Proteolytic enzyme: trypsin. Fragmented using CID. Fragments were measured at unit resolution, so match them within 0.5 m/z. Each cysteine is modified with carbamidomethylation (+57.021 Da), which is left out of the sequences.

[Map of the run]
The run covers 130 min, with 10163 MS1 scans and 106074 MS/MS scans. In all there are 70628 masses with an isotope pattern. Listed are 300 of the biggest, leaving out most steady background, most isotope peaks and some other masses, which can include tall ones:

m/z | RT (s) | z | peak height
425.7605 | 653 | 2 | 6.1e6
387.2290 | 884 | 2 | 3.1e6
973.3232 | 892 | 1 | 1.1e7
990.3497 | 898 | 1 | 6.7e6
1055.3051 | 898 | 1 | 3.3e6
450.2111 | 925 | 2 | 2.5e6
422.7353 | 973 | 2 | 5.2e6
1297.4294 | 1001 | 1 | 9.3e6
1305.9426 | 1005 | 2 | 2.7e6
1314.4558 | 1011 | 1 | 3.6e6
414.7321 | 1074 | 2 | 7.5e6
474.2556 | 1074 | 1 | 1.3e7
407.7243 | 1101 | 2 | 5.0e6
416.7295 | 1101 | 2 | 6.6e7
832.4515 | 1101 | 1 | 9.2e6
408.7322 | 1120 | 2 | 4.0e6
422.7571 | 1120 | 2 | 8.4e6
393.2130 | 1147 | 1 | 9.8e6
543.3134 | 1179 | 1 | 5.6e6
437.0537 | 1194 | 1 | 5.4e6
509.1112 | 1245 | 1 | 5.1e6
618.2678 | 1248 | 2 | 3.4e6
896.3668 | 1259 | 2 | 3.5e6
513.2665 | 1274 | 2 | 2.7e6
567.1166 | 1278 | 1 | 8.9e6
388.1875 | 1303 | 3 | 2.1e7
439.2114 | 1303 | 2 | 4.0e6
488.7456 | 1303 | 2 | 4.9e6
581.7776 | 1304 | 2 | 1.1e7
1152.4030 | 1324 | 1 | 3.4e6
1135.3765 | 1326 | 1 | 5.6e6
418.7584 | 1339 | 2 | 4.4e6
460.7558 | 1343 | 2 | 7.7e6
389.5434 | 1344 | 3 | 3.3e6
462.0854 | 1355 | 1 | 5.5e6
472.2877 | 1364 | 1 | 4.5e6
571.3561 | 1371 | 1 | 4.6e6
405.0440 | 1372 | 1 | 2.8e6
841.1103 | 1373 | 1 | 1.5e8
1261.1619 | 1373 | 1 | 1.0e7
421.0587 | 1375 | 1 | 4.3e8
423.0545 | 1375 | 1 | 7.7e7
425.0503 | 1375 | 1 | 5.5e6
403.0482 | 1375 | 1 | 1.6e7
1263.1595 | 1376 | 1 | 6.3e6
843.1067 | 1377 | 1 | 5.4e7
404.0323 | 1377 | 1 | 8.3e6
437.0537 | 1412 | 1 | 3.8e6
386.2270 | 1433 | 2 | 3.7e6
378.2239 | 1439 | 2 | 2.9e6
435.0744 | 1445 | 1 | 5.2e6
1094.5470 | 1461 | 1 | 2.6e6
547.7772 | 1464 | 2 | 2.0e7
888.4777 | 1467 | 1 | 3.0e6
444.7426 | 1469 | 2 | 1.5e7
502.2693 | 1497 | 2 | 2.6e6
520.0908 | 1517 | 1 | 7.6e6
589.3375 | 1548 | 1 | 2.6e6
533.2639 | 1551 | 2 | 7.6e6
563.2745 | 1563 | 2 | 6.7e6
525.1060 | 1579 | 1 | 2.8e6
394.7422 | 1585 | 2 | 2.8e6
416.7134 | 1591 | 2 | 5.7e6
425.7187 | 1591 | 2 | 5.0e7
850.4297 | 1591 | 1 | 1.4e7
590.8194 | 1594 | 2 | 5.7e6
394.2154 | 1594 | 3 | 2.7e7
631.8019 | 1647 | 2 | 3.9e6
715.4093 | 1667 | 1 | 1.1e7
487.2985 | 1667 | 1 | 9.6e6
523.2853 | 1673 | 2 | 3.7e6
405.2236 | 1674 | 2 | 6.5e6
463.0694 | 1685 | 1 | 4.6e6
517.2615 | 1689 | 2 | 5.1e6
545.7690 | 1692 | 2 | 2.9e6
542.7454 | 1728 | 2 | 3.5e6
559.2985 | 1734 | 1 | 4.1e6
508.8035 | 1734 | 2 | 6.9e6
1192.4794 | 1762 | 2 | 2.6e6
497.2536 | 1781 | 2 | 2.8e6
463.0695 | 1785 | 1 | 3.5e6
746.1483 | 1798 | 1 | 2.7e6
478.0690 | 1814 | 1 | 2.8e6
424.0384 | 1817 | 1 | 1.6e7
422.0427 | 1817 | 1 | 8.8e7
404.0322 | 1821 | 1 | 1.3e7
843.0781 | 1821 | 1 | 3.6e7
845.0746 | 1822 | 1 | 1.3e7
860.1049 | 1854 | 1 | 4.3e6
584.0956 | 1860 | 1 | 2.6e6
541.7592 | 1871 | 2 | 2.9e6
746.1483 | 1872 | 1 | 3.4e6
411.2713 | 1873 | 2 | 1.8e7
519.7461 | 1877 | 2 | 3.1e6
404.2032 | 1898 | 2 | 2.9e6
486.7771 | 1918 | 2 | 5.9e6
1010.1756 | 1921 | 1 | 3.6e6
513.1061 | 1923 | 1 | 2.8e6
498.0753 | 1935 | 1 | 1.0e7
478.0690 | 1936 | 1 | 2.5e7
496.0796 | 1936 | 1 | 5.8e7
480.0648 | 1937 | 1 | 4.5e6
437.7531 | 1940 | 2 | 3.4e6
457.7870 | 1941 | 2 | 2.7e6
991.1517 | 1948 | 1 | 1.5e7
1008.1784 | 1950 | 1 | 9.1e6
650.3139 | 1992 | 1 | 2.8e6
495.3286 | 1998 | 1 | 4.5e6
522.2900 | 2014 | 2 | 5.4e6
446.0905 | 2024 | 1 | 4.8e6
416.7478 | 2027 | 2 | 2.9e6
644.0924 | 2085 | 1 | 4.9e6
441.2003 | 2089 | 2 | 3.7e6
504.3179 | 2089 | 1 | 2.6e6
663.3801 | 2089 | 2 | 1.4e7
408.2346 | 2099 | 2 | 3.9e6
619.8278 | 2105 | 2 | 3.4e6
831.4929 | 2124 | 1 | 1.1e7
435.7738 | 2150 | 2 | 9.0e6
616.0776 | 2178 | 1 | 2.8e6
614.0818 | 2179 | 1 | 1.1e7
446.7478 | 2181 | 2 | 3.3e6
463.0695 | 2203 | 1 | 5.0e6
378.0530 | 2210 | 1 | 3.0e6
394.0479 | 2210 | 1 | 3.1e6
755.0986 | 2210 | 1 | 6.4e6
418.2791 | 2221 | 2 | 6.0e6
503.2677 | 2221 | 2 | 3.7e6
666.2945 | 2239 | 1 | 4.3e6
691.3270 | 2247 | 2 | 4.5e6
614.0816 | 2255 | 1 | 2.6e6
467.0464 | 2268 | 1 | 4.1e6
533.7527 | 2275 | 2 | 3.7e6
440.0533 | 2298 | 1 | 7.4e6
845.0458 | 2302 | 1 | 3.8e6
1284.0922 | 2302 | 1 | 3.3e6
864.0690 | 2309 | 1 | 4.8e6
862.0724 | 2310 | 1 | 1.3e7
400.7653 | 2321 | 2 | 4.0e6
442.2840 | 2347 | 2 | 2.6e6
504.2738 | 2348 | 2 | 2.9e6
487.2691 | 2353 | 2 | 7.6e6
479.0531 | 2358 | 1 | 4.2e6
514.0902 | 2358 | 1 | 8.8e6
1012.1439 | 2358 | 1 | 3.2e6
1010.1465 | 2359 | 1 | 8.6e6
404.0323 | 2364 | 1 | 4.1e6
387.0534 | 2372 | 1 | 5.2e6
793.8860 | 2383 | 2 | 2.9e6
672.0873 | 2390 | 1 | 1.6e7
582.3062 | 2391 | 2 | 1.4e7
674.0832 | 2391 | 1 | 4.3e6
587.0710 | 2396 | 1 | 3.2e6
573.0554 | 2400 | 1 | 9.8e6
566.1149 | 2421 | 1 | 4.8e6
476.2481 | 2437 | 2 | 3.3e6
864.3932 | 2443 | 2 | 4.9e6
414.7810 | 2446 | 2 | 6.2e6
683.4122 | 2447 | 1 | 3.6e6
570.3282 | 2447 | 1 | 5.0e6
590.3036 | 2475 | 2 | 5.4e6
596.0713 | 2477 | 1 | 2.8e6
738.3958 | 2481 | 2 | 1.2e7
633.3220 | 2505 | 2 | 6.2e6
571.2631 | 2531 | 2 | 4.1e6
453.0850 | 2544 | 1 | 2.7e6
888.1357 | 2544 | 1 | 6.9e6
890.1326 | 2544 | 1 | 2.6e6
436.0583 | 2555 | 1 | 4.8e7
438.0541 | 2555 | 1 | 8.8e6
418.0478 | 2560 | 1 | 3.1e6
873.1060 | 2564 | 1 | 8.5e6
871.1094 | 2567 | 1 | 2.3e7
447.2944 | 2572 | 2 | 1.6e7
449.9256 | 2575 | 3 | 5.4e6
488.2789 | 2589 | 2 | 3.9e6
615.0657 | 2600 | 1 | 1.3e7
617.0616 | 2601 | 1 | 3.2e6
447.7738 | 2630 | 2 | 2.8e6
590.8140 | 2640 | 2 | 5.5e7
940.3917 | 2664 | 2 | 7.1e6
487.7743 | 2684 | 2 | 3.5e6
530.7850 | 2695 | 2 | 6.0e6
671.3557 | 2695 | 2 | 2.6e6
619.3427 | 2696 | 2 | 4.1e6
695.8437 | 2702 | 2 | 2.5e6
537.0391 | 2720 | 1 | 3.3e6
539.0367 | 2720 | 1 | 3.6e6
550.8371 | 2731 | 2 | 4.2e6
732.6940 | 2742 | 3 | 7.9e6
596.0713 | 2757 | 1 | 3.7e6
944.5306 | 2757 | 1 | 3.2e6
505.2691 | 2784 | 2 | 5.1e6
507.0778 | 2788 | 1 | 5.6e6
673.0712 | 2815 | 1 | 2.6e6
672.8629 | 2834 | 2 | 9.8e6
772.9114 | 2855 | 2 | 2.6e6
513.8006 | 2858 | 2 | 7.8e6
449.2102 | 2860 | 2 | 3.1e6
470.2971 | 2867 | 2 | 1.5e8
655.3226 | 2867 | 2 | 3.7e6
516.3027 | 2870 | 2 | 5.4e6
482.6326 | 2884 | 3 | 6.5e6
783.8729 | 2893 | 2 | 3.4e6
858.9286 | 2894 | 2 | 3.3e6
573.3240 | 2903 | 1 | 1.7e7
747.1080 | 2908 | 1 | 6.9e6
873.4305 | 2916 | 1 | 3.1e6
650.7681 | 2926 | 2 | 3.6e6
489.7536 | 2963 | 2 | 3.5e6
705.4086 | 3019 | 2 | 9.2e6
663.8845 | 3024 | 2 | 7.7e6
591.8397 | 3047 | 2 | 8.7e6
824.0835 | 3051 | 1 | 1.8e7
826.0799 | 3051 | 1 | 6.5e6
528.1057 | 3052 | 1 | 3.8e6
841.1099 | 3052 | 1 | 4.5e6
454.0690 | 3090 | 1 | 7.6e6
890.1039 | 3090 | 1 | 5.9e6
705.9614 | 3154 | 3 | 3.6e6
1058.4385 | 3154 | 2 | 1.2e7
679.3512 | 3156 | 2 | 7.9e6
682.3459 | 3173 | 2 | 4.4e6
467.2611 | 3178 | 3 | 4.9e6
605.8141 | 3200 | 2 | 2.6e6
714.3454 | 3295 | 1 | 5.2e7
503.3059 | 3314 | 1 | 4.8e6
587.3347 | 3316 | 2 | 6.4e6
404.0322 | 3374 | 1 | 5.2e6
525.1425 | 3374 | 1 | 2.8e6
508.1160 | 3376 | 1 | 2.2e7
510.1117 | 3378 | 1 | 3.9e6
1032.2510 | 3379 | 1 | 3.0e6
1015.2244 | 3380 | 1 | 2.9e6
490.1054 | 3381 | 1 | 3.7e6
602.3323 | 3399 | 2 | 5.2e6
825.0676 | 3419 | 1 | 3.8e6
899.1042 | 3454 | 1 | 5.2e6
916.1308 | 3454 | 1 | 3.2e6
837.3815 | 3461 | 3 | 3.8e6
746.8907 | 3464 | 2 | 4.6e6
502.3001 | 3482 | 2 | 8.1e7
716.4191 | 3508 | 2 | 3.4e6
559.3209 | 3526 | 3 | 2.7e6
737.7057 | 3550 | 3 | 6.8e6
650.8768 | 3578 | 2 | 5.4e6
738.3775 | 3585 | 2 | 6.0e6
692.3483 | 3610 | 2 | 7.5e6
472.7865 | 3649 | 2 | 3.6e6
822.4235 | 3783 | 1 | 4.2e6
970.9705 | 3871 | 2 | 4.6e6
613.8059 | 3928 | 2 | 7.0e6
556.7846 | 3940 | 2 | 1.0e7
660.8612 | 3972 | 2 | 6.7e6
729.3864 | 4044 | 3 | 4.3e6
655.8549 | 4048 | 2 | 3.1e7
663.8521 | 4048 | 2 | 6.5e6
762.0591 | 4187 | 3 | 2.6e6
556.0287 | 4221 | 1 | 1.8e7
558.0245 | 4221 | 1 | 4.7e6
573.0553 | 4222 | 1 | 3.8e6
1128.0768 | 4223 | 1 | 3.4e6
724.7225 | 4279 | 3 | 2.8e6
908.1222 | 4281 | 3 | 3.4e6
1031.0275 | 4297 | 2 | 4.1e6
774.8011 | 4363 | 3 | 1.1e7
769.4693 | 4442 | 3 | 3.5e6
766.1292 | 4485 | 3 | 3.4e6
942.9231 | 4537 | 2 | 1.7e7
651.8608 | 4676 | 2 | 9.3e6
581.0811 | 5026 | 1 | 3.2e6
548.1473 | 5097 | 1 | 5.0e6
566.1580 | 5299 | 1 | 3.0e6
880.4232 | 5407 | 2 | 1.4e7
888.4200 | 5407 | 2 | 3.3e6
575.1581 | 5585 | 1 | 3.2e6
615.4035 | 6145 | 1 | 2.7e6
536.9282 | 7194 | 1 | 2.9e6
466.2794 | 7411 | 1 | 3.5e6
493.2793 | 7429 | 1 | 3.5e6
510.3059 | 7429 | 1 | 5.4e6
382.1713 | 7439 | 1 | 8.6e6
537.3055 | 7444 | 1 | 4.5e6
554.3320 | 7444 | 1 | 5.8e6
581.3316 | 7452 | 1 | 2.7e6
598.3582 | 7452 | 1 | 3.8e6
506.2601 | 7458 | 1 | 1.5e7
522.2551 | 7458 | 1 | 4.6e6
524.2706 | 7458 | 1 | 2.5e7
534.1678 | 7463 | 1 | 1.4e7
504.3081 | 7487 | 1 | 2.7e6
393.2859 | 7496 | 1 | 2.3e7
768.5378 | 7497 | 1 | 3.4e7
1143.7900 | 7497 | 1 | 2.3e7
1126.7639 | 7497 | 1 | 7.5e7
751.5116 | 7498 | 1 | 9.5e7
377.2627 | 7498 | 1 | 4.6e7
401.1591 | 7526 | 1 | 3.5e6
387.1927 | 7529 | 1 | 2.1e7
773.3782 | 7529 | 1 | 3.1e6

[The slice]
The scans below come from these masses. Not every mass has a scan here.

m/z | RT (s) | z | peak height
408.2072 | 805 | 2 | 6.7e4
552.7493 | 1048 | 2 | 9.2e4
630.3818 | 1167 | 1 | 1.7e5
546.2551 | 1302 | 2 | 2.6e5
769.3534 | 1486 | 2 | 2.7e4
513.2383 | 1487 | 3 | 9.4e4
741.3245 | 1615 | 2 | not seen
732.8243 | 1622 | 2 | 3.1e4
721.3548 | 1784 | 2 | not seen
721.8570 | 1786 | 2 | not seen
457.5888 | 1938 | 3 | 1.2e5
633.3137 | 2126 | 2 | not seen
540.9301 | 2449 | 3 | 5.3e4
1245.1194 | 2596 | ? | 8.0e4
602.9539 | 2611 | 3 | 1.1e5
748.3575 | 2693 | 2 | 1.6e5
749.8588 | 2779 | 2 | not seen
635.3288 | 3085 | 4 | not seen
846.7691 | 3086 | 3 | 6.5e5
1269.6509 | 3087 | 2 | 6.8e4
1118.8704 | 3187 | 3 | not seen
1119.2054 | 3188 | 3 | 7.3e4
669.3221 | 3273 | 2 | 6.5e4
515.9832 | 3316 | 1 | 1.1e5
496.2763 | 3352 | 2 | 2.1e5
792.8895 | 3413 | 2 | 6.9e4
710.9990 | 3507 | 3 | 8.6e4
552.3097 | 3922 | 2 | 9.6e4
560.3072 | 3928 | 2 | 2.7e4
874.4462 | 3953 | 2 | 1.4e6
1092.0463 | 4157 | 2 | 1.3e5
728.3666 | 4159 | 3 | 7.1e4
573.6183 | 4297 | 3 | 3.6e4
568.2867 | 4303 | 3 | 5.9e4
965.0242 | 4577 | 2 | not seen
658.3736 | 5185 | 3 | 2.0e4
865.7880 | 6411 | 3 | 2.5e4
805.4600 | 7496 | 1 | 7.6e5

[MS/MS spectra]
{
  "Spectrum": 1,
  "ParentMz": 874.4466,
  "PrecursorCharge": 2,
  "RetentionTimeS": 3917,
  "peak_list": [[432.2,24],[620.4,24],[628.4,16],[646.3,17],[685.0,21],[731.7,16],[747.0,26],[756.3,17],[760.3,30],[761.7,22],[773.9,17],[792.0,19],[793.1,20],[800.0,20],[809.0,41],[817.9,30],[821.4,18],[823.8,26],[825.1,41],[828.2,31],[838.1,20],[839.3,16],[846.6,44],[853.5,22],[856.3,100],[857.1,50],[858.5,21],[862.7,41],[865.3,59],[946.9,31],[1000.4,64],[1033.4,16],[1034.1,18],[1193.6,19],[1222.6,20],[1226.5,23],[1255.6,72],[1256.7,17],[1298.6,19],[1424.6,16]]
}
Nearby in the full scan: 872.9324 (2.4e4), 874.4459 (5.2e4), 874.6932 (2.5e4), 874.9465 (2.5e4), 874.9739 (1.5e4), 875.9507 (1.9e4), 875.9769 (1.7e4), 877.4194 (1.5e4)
Matched peaks:
y(4): 432.2
y(8): 760.3
y(12): 1222.6
y(14): 1424.6
y(16)++: 817.9
b(13)-H2O: 1298.6
p-H2O++: 865.3
Leading candidate: IPLTTADEFSAAVDAAR
Confidence: 75%
Next best: SYELPDGQVITIGAER, 10%; another sequence or form, 15%

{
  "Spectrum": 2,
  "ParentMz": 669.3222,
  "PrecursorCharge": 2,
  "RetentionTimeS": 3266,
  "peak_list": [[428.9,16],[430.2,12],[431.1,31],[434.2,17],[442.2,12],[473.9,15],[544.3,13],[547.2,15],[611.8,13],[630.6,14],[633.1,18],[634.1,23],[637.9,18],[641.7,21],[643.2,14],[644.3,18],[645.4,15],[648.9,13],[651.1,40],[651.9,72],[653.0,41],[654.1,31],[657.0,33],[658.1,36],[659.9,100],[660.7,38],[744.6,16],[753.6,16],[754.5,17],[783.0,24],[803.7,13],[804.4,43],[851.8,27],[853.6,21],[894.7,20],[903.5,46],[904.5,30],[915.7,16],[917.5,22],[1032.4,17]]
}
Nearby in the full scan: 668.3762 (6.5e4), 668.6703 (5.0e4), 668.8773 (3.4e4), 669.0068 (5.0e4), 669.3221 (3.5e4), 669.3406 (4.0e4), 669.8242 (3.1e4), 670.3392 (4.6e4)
Matched peaks:
y(3): 434.2
y(4): 547.2
y(6): 804.4
y(7): 917.5
b(9): 1032.4
Leading candidate: MSAMIEQLQMR
Confidence: 99%
Next best: none close

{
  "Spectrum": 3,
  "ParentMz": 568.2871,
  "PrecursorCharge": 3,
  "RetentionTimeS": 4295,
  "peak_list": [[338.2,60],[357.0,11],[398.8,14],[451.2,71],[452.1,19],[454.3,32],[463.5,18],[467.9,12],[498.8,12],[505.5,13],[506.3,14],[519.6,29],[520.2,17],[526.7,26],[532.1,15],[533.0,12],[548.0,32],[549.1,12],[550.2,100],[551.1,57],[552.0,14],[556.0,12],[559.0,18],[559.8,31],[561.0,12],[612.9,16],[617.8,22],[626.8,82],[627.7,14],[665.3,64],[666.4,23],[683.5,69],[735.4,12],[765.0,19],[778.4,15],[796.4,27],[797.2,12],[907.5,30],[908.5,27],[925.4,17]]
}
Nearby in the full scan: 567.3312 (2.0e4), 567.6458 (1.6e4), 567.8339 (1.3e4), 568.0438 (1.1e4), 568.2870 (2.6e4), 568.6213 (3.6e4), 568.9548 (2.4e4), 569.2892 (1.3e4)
Matched peaks:
y(2): 338.2
y(3): 451.2
y(4): 550.2
y(5): 665.3
y(6): 796.4
y(6)++: 398.8
y(7): 925.4
y(7)++: 463.5
y(8)++: 498.8
b(7): 778.4
b(8): 907.5
b(8)++: 454.3
b(11)++: 626.8
b(12)++: 683.5
b(13)++: 765.0
b(11)-H2O++: 617.8
y(3) iso1: 452.1
y(5) iso1: 666.4
y(6) iso1: 797.2
Leading candidate: IDHDILAEMDVLYR
Confidence: 99%
Next best: none close

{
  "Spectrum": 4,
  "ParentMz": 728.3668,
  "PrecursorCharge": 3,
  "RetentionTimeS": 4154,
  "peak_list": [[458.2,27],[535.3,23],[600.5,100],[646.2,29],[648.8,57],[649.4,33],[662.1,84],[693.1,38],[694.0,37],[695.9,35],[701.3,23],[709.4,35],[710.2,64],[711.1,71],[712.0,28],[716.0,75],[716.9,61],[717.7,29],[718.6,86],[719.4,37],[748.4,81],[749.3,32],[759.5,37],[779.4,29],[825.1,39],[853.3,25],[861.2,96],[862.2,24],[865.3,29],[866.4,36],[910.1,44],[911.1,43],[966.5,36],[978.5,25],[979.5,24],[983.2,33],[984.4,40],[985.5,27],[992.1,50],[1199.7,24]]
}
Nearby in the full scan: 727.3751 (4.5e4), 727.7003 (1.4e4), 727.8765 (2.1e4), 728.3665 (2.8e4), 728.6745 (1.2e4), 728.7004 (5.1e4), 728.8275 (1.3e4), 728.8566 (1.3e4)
Matched peaks:
y(5): 535.3
y(7): 748.4
y(11): 1199.7
y(11)++: 600.5
y(18)++: 992.1
b(9): 984.4
b(12)++: 662.1
b(13)++: 718.6
b(15)++: 825.1
b(13)-H2O++: 709.4
y(8) or y(16)++: 861.2
b(18)-H2O++ or b(9)-H2O: 966.5
y(7) iso1: 749.3
b(9) iso1: 985.5
Leading candidate: TVYVFGSTEPQLLNVDGESK
Confidence: 80%
Next best: TVYVFGSTEPQLLDVNGESK, 5%

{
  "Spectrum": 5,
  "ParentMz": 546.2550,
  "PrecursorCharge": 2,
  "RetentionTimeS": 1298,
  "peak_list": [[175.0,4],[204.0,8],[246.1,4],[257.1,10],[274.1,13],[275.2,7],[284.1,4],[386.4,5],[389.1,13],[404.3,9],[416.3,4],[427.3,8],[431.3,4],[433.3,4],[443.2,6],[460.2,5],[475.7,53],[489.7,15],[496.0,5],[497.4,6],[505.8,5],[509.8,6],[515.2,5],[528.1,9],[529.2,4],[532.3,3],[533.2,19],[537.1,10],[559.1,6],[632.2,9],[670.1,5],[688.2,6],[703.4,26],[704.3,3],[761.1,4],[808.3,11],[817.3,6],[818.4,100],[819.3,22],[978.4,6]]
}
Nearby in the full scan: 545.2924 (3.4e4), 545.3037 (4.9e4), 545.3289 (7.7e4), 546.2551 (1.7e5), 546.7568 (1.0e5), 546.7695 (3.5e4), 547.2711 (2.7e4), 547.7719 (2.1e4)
Matched peaks:
y(2): 275.2
y(3): 404.3
y(4): 533.2
y(5): 632.2
y(6): 703.4
y(7): 818.4
y(8): 978.4
y(8)++: 489.7
b(2): 274.1
b(3): 389.1
b(4): 460.2
b(5): 559.1
b(6): 688.2
b(7): 817.3
y(2)-H2O: 257.1
y(4)-H2O: 515.2
b(4)-NH3: 443.2
a(2): 246.1
p-H2O++: 537.1
y(6) iso1: 704.3
y(7) iso1: 819.3
Leading candidate: LCDAVEEQK
Confidence: 99%
Next best: none close

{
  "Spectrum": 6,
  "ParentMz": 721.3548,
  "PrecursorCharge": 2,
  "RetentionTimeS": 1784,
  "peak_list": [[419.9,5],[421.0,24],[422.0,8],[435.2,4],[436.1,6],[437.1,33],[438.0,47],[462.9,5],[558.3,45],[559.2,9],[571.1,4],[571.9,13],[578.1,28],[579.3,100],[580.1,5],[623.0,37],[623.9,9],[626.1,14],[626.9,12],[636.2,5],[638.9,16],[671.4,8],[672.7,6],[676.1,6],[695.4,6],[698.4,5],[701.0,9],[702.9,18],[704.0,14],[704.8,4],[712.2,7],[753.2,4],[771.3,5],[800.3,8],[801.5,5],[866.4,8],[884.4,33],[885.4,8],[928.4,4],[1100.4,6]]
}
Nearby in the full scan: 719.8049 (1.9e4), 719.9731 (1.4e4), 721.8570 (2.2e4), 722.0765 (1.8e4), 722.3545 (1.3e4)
Matched peaks:
y(5): 558.3
y(6): 671.4
y(7): 800.3
y(9): 928.4
y(11): 1100.4
b(8): 571.1
b(10): 771.3
b(11): 884.4
b(10)-H2O: 753.2
b(11)-H2O: 866.4
y(5) iso1: 559.2
b(11) iso1: 885.4
Leading candidate: GAAAAGDGAEIPQASR
Confidence: 90%
Next best: none close

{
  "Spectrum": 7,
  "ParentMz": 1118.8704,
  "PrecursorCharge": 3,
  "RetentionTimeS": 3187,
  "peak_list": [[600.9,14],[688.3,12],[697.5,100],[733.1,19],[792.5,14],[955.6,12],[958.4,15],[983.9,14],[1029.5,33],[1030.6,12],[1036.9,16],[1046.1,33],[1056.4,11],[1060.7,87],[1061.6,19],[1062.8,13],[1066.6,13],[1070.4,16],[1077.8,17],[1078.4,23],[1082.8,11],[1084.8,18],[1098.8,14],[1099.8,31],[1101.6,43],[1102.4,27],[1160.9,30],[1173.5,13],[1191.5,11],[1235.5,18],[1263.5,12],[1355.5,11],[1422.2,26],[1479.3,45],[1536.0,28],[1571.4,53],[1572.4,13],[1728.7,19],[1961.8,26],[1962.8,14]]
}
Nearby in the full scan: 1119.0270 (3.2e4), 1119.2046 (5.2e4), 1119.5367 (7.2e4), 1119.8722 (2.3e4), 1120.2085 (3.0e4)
Matched peaks:
y(7): 792.5
y(14)++: 697.5
y(15)++: 733.1
y(21)++: 1060.7
y(23)++: 1160.9
y(28)++: 1479.3
y(30)++: 1571.4
b(11): 1235.5
b(18): 1961.8
b(19)++: 1029.5
b(20)++: 1078.4
y(16) or y(29)++: 1536.0
b(18) iso1: 1962.8
Leading candidate: NVAIDDDEYSLPQDDEAAPPPPAAAPEKPPPK
Confidence: 90%
Next best: none close

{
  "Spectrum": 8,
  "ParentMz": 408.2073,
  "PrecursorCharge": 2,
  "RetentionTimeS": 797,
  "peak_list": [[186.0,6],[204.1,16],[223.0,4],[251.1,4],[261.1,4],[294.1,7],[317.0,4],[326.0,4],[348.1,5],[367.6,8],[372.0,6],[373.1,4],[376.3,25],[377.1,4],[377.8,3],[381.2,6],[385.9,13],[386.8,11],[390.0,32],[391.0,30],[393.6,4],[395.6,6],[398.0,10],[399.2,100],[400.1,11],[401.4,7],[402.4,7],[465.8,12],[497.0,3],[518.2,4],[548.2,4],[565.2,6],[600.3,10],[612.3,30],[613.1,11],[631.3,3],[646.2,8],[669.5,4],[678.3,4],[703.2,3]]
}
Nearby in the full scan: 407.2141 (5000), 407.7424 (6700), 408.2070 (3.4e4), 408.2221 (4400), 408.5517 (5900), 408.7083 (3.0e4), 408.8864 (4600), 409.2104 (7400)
Matched peaks:
y(2): 204.1
y(5): 565.2
y(6): 678.3
b(2): 251.1
b(3): 398.0
b(5): 612.3
y(2)-H2O: 186.0
y(5)-NH3: 548.2
a(2): 223.0
p-H2O++: 399.2
b(5) iso1: 613.1
Leading candidate: HIM(+15.99)VDGK
Confidence: 90%
Next best: none close

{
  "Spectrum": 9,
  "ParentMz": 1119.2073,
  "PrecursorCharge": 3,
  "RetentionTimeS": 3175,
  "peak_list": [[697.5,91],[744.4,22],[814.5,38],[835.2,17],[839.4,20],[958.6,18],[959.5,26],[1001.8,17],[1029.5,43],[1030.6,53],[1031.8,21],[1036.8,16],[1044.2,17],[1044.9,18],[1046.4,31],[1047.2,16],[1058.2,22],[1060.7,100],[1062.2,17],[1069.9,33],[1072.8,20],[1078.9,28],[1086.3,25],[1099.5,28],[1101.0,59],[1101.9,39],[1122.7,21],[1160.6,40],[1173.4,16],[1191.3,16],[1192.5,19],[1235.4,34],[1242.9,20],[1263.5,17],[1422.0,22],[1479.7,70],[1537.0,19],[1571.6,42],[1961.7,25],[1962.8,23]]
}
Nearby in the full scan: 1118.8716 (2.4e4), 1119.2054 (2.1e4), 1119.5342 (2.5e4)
Matched peaks:
y(14)++: 697.5
y(21)++: 1060.7
y(23)++: 1160.6
y(27)++: 1422.0
y(30)++: 1571.6
b(11): 1235.4
b(18): 1961.7
b(20)++: 1078.9
b(18) iso1: 1962.8
Leading candidate: NVAIDDDEYSLPQDDEAAPPPPAAAPEKPPPK via the M+1 peak
Confidence: 60%
Next best: another sequence or form, 40%

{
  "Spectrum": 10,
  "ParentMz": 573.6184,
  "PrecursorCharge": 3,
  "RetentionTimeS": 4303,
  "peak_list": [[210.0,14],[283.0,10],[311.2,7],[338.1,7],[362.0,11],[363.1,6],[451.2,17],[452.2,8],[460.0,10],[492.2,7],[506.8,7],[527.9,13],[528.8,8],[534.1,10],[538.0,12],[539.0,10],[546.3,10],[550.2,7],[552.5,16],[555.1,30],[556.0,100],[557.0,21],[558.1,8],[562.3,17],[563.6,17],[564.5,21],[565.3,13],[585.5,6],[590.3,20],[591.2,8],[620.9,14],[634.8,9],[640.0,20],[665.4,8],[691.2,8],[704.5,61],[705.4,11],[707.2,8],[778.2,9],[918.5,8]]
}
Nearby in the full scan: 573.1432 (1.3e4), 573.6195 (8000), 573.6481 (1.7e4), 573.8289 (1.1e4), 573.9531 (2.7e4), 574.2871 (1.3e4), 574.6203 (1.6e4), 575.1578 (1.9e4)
Relative to scan 3, this peptide measures about 15.99 Da heavier. Recurring here: that scan's y(3), y(4) and y(5). Shifted by that mass, divided by the ion's charge: scan 3's b(11)++ to 634.8, b(12)++ to 691.2, y(8)++ to 506.8.
Matched peaks:
y(3): 451.2
y(4): 550.2
y(5): 665.4
y(8)++: 506.8
y(9)++: 563.6
b(6): 707.2
b(9)++: 527.9
b(10)++: 585.5
b(11)++: 634.8
b(12)++: 691.2
Leading candidate: IDHDILAEM(+15.99)DVLYR
Confidence: 85%
Next best: IDHDILSEMDVLYR, 10%

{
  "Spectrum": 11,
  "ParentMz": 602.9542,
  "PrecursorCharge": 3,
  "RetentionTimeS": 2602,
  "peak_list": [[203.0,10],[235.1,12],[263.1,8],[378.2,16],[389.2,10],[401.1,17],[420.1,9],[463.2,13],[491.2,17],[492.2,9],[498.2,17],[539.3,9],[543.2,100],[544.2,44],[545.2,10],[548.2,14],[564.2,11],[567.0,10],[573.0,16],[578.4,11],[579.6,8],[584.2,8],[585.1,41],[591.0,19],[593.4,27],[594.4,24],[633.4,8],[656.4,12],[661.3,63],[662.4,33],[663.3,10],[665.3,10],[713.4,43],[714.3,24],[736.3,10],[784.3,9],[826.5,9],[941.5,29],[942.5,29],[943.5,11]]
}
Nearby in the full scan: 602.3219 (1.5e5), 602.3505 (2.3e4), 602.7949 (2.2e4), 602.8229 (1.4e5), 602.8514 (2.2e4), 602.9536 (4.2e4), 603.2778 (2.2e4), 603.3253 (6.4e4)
Matched peaks:
y(4): 564.2
y(8)++: 498.2
b(6)++: 378.2
y(5)-H2O: 633.4
Leading candidate: KPWEITGPCSSPEYR
Confidence: 90%
Next best: none close

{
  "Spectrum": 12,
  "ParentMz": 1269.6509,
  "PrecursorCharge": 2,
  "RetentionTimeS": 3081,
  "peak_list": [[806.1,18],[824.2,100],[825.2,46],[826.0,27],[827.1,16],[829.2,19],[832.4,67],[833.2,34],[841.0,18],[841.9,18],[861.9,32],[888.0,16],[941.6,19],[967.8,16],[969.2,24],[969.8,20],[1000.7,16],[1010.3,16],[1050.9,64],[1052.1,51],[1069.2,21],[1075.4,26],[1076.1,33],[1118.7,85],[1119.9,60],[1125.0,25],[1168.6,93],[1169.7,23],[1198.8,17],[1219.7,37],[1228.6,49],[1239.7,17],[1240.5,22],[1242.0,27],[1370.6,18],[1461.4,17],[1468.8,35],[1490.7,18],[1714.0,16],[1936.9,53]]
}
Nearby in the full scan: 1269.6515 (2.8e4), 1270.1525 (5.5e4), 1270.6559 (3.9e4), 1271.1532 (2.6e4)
Matched peaks:
y(12): 1000.7
y(14): 1168.6
y(15): 1239.7
y(18): 1468.8
y(27)++: 1075.4
y(28)++: 1125.0
b(15): 1228.6
b(17): 1370.6
b(25): 1936.9
y(14) iso1: 1169.7
Leading candidate: FAAVPSGGGGVAVSAAAPAAGGAAAPAAESK
Confidence: 90%
Next best: none close

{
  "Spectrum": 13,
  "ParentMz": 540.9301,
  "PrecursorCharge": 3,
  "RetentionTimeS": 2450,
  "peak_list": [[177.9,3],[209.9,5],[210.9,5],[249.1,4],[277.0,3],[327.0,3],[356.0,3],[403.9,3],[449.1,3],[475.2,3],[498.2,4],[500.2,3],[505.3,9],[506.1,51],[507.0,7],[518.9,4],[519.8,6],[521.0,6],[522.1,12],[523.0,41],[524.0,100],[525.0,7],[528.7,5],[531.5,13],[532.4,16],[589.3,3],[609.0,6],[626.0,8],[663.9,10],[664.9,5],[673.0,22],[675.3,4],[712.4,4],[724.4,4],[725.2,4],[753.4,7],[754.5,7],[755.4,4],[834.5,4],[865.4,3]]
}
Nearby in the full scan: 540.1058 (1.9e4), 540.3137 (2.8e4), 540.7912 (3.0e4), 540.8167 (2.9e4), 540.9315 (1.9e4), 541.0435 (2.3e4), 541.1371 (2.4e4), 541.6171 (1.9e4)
Matched peaks:
y(11)++: 609.0
y(12)++: 673.0
y(13)++: 754.5
b(2): 277.0
b(9)++: 522.1
y(6)-H2O: 675.3
y(12)-H2O++: 663.9
a(2): 249.1
Leading candidate: LYQDAHISDGFAQR
Confidence: 35%
Next best: another sequence or form, 65%

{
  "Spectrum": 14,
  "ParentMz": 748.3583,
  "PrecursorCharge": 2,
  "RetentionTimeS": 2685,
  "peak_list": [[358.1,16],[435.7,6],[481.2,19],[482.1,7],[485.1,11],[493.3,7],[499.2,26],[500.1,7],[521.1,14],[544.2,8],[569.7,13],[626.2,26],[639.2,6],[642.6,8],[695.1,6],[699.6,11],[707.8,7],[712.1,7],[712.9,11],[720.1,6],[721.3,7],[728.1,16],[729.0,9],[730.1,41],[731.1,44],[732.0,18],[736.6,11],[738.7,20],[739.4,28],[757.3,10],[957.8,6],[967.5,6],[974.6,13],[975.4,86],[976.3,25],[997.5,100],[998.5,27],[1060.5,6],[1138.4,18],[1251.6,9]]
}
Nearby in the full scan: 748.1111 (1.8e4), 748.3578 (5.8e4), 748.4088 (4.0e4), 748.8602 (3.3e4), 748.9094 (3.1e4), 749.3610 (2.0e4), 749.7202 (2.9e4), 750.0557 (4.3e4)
Matched peaks:
y(10): 975.4
y(11): 1138.4
y(11)++: 569.7
y(12): 1251.6
y(12)++: 626.2
b(3): 358.1
b(4): 521.1
a(4): 493.3
p-H2O++: 739.4
y(10) iso1: 976.3
Leading candidate: MLLYPNTSDAGGEK
Confidence: 75%
Next best: another sequence or form, 25%

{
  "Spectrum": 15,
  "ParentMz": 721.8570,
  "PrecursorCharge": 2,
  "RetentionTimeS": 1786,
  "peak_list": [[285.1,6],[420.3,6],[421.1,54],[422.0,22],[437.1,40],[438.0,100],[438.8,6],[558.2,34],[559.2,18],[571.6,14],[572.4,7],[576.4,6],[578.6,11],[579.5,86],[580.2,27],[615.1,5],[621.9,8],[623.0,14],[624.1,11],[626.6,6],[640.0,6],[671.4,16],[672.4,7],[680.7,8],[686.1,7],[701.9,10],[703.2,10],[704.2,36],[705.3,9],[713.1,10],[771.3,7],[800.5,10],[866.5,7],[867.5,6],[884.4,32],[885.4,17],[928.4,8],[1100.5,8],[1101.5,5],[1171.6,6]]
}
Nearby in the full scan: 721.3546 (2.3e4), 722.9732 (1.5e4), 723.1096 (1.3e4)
Matched peaks:
y(5): 558.2
y(6): 671.4
y(7): 800.5
y(9): 928.4
y(11): 1100.5
y(12): 1171.6
y(13)++: 621.9
b(10): 771.3
b(11): 884.4
b(11)-H2O: 866.5
p-NH3++: 713.1
y(6) iso1: 672.4
b(11) iso1: 885.4
y(11) iso1: 1101.5
Leading candidate: GAAAAGDGAEIPQASR via the M+1 peak
Confidence: 99%
Next best: none close

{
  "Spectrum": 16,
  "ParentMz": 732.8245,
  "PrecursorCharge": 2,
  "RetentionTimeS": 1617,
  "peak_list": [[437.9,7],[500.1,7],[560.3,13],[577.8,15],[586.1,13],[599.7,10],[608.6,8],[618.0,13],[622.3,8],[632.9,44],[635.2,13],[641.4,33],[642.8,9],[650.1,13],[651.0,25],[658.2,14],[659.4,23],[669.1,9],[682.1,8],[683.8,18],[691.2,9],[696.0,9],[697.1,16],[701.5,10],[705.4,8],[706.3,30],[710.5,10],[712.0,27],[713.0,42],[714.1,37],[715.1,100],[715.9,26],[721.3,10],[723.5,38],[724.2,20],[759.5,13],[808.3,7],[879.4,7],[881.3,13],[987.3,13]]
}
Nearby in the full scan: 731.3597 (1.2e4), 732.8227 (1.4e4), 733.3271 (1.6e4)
Matched peaks:
y(6): 706.3
b(4): 500.1
b(6): 658.2
b(7): 759.5
b(9): 987.3
p-H2O++: 723.5
Leading candidate: YHAQGTTPMQTTE
Confidence: 85%
Next best: another sequence or form, 15%

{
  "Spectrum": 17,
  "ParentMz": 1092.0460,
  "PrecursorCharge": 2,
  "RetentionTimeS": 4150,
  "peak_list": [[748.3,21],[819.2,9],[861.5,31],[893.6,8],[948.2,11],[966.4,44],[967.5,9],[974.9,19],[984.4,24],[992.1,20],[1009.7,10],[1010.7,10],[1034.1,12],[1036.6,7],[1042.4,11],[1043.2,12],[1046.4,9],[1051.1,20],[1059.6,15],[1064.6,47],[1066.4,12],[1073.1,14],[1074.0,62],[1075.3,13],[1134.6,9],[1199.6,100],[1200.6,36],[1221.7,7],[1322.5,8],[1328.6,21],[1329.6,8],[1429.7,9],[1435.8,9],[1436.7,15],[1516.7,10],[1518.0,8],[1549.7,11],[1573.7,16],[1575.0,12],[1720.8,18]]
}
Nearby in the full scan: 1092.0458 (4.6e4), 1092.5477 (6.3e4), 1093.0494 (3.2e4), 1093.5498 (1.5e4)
Matched peaks:
y(7): 748.3
y(8): 861.5
y(11): 1199.6
y(12): 1328.6
y(13): 1429.7
y(14): 1516.7
y(15): 1573.7
y(16): 1720.8
y(18)++: 992.1
b(9): 984.4
b(12): 1322.5
b(13): 1435.8
b(14): 1549.7
b(9)-H2O: 966.4
b(9)-H2O iso1: 967.5
y(11) iso1: 1200.6
y(12) iso1: 1329.6
Leading candidate: TVYVFGSTEPQLLNVDGESK
Confidence: 70%
Next best: TVYVFGSTEPQLLDVNGESK, 25%

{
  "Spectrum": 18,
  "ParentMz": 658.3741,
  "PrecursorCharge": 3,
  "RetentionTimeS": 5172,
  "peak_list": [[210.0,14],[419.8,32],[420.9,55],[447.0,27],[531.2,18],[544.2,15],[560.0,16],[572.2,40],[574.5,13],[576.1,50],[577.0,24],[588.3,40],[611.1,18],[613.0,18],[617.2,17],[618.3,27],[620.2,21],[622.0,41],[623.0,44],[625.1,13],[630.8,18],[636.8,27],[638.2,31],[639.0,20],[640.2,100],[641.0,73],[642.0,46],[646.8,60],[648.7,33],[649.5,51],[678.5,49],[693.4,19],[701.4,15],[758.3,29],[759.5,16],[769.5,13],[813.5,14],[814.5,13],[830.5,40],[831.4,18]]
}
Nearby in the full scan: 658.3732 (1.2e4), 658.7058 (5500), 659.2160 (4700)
Matched peaks:
y(5): 531.2
y(6): 588.3
y(7): 701.4
y(8): 758.3
y(12)++: 572.2
y(13)++: 622.0
y(14)++: 678.5
b(6): 618.3
b(8): 830.5
b(11)++: 544.2
b(13)++: 636.8
b(14)++: 693.4
y(13)-H2O++: 613.0
y(8) iso1: 759.5
b(8) iso1: 831.4
Leading candidate: LFGSNVLVSGLQGLGAEIAK
Confidence: 90%
Next best: none close

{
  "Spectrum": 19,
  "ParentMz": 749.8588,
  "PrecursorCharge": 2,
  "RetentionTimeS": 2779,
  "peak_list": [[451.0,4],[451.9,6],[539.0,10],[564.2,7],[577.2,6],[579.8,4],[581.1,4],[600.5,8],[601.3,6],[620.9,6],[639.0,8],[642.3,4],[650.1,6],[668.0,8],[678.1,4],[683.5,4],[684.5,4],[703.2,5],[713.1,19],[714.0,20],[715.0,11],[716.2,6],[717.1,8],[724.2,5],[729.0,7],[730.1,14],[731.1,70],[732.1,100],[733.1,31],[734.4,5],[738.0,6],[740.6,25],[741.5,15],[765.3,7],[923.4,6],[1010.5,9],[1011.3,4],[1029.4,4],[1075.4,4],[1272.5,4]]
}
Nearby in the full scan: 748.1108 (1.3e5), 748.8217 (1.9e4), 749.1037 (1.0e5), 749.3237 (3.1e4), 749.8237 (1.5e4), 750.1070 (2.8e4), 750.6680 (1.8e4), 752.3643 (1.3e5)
Matched peaks:
y(6): 577.2
y(8): 765.3
y(10): 923.4
y(11): 1010.5
b(7): 734.4
p-H2O++: 740.6
y(11) iso1: 1011.3
Leading candidate: LDFLSGTSTGGSNSR
Confidence: 90%
Next best: none close

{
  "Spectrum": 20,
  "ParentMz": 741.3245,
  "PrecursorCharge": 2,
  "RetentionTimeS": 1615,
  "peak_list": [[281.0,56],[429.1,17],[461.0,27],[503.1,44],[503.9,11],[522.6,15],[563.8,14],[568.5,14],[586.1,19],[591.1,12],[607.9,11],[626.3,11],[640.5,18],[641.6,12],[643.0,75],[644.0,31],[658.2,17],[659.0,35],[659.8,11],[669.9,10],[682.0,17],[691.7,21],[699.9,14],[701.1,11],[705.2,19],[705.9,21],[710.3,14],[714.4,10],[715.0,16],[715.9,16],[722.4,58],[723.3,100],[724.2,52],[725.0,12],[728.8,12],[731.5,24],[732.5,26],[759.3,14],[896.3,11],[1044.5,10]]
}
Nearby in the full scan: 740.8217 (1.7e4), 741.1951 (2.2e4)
Matched peaks:
y(6): 722.4
b(6): 658.2
b(7): 759.3
y(6)-NH3: 705.2
Leading candidate: YHAQGTTPM(+15.99)QTTE via the M+1 peak
Confidence: 35%
Next best: another sequence or form, 65%

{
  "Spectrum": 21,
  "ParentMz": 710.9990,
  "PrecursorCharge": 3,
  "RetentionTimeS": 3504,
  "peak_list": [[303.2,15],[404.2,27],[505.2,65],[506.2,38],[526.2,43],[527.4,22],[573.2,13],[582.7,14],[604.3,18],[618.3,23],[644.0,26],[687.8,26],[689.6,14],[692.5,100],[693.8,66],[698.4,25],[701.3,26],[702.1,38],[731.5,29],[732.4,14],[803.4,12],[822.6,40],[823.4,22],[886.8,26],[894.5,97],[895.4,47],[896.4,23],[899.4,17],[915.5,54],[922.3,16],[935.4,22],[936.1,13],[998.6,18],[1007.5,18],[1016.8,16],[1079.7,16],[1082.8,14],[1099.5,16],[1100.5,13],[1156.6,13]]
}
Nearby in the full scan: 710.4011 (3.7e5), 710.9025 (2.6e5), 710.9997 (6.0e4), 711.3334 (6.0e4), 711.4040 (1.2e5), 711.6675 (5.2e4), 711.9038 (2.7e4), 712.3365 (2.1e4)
Matched peaks:
y(5): 573.2
y(11)+++: 404.2
y(13)++: 698.4
y(15)++: 822.6
y(16)++: 886.8
b(9): 922.3
b(13)++: 687.8
y(13)-H2O++: 689.6
Leading candidate: DGDAEFTGEHDAEIAEVVVK
Confidence: 80%
Next best: another sequence or form, 20%

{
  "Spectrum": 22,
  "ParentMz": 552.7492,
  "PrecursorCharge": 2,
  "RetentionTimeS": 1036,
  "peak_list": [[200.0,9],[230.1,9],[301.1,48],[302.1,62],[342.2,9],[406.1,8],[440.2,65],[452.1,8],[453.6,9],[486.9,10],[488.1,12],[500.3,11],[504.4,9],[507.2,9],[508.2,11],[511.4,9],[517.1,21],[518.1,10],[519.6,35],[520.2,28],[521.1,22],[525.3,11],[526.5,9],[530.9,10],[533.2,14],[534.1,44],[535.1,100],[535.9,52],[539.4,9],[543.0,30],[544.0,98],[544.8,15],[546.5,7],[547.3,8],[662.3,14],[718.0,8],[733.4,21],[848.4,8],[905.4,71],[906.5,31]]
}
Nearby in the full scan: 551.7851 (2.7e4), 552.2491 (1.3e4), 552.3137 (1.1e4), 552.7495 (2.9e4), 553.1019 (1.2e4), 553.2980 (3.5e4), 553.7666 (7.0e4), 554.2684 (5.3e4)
Matched peaks:
y(5): 547.3
y(6): 662.3
y(7): 733.4
y(8): 848.4
y(9): 905.4
y(10)++: 517.1
b(2): 200.0
p-H2O++: 544.0
y(9) iso1: 906.5
Leading candidate: AQGDADGSLDR
Confidence: 99%
Next best: none close

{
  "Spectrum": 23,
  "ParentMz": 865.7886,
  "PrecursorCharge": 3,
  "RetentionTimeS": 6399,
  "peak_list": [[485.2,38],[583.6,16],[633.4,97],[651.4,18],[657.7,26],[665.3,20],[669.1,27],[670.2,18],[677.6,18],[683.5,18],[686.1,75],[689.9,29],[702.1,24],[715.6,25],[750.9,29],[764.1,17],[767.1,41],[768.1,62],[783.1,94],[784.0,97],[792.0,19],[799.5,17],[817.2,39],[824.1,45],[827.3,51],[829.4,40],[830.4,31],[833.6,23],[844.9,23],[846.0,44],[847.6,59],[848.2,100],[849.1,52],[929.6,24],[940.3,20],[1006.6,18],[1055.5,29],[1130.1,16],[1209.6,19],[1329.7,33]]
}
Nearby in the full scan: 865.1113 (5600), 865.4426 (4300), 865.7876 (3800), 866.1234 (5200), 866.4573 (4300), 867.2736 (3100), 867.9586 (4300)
Matched peaks:
y(3): 485.2
y(5): 683.5
y(10)++: 633.4
y(13)++: 768.1
b(8): 817.2
b(14): 1329.7
b(21)++: 1055.5
b(8)-H2O: 799.5
b(14)++ or y(5)-H2O: 665.3
Leading candidate: SFGIDALLGADLGVPELENVVFYR via the M+1 peak
Confidence: 60%
Next best: another sequence or form, 40%

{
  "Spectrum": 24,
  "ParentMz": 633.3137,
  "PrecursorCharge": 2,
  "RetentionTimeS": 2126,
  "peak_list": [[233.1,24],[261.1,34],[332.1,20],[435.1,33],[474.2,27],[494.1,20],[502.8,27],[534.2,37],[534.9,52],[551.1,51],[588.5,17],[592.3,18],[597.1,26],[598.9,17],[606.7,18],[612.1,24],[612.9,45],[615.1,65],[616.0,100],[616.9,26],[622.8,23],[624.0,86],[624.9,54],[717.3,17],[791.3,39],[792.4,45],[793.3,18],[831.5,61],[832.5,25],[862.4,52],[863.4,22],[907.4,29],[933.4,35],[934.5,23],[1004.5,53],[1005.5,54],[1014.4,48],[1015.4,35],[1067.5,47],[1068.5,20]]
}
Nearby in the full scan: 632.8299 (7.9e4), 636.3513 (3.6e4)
Matched peaks:
y(2): 261.1
y(3): 332.1
y(7): 792.4
y(8): 907.4
y(9): 1067.5
y(9)++: 534.2
b(4): 474.2
b(8): 934.5
b(9): 1005.5
p-H2O++: 624.0
y(7) iso1: 793.3
y(9) iso1: 1068.5
Leading candidate: VVCDPSYLANK
Confidence: 99%
Next best: none close

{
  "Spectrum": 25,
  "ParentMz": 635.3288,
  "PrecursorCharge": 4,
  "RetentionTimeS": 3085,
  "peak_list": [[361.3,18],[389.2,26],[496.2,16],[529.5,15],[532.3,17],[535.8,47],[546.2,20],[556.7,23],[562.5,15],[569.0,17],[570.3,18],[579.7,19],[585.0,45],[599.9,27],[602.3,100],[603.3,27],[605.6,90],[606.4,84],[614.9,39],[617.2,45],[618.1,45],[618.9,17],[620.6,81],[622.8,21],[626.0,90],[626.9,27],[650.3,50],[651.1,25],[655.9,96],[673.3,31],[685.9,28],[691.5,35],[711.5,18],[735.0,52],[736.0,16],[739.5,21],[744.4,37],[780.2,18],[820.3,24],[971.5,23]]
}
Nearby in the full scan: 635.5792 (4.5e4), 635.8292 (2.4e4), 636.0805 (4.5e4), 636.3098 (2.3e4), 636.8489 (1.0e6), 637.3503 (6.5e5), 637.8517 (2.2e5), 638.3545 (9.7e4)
Matched peaks:
y(6): 602.3
y(7): 673.3
y(8): 744.4
y(14)++: 585.0
y(15)++: 620.6
y(16)++: 655.9
y(17)++: 691.5
y(18)++: 735.0
y(20)++: 820.3
b(4): 389.2
b(12): 971.5
b(15)++: 614.9
b(16)++: 650.3
b(17)++: 685.9
y(6) iso1: 603.3
Leading candidate: FAAVPSGGGGVAVSAAAPAAGGAAAPAAESK
Confidence: 90%
Next best: none close

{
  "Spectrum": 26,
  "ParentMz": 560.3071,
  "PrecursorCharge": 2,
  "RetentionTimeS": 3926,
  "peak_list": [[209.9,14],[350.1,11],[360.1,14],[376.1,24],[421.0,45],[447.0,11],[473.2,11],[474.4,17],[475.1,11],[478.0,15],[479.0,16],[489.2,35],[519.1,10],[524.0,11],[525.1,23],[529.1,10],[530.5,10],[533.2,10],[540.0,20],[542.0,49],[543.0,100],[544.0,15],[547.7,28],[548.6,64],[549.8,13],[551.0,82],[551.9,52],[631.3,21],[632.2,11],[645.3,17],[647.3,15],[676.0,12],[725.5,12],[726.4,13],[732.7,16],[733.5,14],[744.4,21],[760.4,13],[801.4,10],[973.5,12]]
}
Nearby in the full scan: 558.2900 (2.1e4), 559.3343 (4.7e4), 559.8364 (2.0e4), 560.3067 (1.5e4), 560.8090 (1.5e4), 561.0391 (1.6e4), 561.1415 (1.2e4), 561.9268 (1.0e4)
Matched peaks:
y(4): 376.1
y(5): 489.2
y(7): 647.3
y(8): 760.4
b(3): 360.1
b(4): 473.2
b(6): 631.3
b(7): 744.4
b(10): 973.5
b(7)-H2O: 726.4
p-H2O++: 551.0
b(6) iso1: 632.2
Leading candidate: IVM(+15.99)IGTLTGAQ
Confidence: 99%
Next best: none close

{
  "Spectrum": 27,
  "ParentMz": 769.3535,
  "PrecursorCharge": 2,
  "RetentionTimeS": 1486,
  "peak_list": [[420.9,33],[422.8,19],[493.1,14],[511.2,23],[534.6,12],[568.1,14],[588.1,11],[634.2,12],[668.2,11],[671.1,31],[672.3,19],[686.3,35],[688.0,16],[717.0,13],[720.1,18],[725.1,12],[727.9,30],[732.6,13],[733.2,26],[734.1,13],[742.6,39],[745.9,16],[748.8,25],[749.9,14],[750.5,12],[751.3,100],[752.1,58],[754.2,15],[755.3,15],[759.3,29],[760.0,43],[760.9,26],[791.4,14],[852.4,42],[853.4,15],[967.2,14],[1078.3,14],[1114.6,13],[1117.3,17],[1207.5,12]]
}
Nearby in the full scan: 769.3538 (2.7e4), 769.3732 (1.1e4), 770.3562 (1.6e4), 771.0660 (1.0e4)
Matched peaks:
y(4): 511.2
y(6): 755.3
y(7): 852.4
y(8): 967.2
b(6): 686.3
y(10)-H2O: 1207.5
p-H2O++: 760.0
y(7) iso1: 853.4
Leading candidate: KLAEEDPDEYSNK
Confidence: 90%
Next best: none close

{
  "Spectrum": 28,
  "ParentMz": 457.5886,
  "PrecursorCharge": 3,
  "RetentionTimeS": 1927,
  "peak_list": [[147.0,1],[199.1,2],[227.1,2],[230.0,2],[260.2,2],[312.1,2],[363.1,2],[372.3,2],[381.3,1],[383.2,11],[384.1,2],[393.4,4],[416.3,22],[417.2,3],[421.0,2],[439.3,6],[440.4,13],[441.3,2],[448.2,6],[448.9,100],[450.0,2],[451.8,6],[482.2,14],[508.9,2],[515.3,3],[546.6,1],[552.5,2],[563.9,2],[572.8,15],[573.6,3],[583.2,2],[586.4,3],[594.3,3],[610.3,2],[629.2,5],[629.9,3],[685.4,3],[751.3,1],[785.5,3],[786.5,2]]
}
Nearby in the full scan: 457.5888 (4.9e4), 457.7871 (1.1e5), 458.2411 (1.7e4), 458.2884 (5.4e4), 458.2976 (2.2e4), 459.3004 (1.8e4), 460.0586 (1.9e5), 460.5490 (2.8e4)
Matched peaks:
y(11)++: 572.8
b(8)++: 421.0
a(2): 199.1
Leading candidate: LLKPSADDEAALK
Confidence: 99%
Next best: none close

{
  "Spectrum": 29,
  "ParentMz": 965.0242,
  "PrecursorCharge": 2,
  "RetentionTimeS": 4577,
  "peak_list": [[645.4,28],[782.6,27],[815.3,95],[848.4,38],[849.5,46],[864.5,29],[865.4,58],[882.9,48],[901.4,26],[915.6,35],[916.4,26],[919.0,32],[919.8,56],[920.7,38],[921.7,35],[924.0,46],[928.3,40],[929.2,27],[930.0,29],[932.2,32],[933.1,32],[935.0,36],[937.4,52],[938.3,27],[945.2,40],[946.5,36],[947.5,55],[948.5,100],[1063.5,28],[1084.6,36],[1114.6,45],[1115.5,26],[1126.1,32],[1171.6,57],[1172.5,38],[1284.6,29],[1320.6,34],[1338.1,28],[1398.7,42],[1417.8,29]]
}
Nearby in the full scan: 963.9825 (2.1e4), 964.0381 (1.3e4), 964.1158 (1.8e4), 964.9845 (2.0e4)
Matched peaks:
y(6): 645.4
y(8): 815.3
y(9): 928.3
y(11): 1084.6
y(12): 1171.6
y(14): 1417.8
b(11): 1114.6
b(13): 1284.6
b(14): 1398.7
y(9) iso1: 929.2
b(11) iso1: 1115.5
y(12) iso1: 1172.5
Leading candidate: ANNLVFVSGVLGLNPETGK
Confidence: 90%
Next best: none close

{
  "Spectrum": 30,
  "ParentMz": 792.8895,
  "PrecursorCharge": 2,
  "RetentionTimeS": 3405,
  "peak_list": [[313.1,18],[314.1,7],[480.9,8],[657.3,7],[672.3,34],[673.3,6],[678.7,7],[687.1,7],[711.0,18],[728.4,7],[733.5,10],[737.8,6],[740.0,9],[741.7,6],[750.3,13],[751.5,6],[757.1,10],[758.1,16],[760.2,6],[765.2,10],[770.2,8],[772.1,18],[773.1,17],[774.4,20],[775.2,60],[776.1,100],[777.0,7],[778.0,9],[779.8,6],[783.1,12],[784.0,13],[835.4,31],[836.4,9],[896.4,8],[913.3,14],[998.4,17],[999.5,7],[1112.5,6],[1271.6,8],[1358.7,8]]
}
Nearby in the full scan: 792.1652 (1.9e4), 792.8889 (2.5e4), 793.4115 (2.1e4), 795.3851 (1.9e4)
Matched peaks:
y(6): 672.3
y(7): 835.4
y(8): 998.4
y(9): 1112.5
y(11): 1358.7
b(6): 750.3
b(7): 913.3
b(7)-NH3: 896.4
p-H2O++: 784.0
y(6) iso1: 673.3
b(6) iso1: 751.5
y(7) iso1: 836.4
y(8) iso1: 999.5
Leading candidate: IIDMNYYPVETAR
Confidence: 90%
Next best: none close

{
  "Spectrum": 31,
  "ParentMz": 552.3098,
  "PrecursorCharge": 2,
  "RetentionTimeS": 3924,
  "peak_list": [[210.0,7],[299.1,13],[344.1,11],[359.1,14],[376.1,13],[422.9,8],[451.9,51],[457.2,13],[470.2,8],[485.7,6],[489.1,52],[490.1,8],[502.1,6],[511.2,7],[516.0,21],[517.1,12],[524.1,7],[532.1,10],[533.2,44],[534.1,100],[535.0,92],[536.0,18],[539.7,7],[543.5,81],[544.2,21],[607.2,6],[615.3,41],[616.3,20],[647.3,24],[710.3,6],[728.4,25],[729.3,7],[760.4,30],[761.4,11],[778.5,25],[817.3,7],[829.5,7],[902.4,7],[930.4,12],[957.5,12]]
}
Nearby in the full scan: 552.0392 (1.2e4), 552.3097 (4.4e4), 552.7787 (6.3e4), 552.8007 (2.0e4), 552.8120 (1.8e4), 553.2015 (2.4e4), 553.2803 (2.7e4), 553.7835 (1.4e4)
Compared with scan 26, the neutral mass is about 15.99 Da lighter. Recurring here: scan 26's y(4), y(5), y(7) and y(8). Shifted by that mass: that scan's b(3) to 344.1, b(4) to 457.2, b(6) to 615.3, b(7) to 728.4, b(10) to 957.5.
Matched peaks:
y(4): 376.1
y(5): 489.1
y(7): 647.3
y(8): 760.4
b(3): 344.1
b(4): 457.2
b(6): 615.3
b(7): 728.4
b(8): 829.5
b(10): 957.5
y(4)-NH3: 359.1
b(7)-H2O: 710.3
p-H2O++: 543.5
p-NH3++: 544.2
y(5) iso1: 490.1
b(6) iso1: 616.3
b(7) iso1: 729.3
y(8) iso1: 761.4
Leading candidate: IVMIGTLTGAQ
Confidence: 99%
Next best: none close

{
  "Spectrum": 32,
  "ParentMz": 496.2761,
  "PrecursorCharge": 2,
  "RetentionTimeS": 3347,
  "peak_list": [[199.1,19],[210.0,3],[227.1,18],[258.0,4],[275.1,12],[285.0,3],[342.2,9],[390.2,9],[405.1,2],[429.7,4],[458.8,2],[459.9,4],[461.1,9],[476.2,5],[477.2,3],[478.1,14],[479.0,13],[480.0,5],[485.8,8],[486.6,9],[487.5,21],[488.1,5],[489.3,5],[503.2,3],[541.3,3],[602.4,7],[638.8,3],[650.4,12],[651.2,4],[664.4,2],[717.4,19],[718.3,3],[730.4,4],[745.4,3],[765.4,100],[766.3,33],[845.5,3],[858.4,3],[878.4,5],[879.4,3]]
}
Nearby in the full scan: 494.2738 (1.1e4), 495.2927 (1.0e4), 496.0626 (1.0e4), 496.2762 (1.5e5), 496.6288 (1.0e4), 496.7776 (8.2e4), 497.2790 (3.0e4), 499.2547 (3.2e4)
Matched peaks:
y(2): 275.1
y(3): 390.2
y(4): 503.2
y(5): 650.4
y(6): 765.4
y(7): 878.4
b(2): 227.1
b(3): 342.2
b(4): 489.3
b(5): 602.4
b(6): 717.4
b(7): 845.5
y(2)-NH3: 258.0
a(2): 199.1
p-H2O++: 487.5
y(5) iso1: 651.2
b(6) iso1: 718.3
y(6) iso1: 766.3
y(7) iso1: 879.4
Leading candidate: LLDFIDQK
Confidence: 98%
Next best: none close

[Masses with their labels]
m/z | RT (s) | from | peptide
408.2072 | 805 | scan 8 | HIM(+15.99)VDGK
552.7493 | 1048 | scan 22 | AQGDADGSLDR
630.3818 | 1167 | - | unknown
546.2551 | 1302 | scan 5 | LCDAVEEQK
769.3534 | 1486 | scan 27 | KLAEEDPDEYSNK
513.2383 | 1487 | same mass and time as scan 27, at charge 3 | KLAEEDPDEYSNK
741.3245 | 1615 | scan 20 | YHAQGTTPM(+15.99)QTTE via the M+1 peak (only a guess)
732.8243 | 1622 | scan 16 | YHAQGTTPMQTTE
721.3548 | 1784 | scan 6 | GAAAAGDGAEIPQASR
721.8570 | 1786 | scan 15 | GAAAAGDGAEIPQASR via the M+1 peak
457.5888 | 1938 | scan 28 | LLKPSADDEAALK
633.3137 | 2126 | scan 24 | VVCDPSYLANK
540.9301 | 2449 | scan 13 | LYQDAHISDGFAQR (only a guess)
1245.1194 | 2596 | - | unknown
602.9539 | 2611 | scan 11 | KPWEITGPCSSPEYR
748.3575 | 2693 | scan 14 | MLLYPNTSDAGGEK (uncertain)
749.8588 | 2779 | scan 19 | LDFLSGTSTGGSNSR
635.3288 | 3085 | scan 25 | FAAVPSGGGGVAVSAAAPAAGGAAAPAAESK
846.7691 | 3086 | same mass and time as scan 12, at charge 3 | FAAVPSGGGGVAVSAAAPAAGGAAAPAAESK
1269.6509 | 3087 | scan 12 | FAAVPSGGGGVAVSAAAPAAGGAAAPAAESK
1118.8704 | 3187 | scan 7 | NVAIDDDEYSLPQDDEAAPPPPAAAPEKPPPK
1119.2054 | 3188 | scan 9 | NVAIDDDEYSLPQDDEAAPPPPAAAPEKPPPK via the M+1 peak (uncertain)
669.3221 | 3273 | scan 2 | MSAMIEQLQMR
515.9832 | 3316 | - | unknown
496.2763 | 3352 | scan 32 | LLDFIDQK
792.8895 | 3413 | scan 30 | IIDMNYYPVETAR
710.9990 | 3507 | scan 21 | DGDAEFTGEHDAEIAEVVVK (uncertain)
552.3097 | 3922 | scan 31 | IVMIGTLTGAQ
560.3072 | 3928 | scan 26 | IVM(+15.99)IGTLTGAQ
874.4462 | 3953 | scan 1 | IPLTTADEFSAAVDAAR (uncertain)
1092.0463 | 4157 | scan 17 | TVYVFGSTEPQLLNVDGESK (uncertain)
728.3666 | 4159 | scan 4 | TVYVFGSTEPQLLNVDGESK (uncertain)
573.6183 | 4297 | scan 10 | IDHDILAEM(+15.99)DVLYR
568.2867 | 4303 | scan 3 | IDHDILAEMDVLYR
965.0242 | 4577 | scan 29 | ANNLVFVSGVLGLNPETGK
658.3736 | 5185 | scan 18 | LFGSNVLVSGLQGLGAEIAK
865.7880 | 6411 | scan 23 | SFGIDALLGADLGVPELENVVFYR via the M+1 peak (uncertain)
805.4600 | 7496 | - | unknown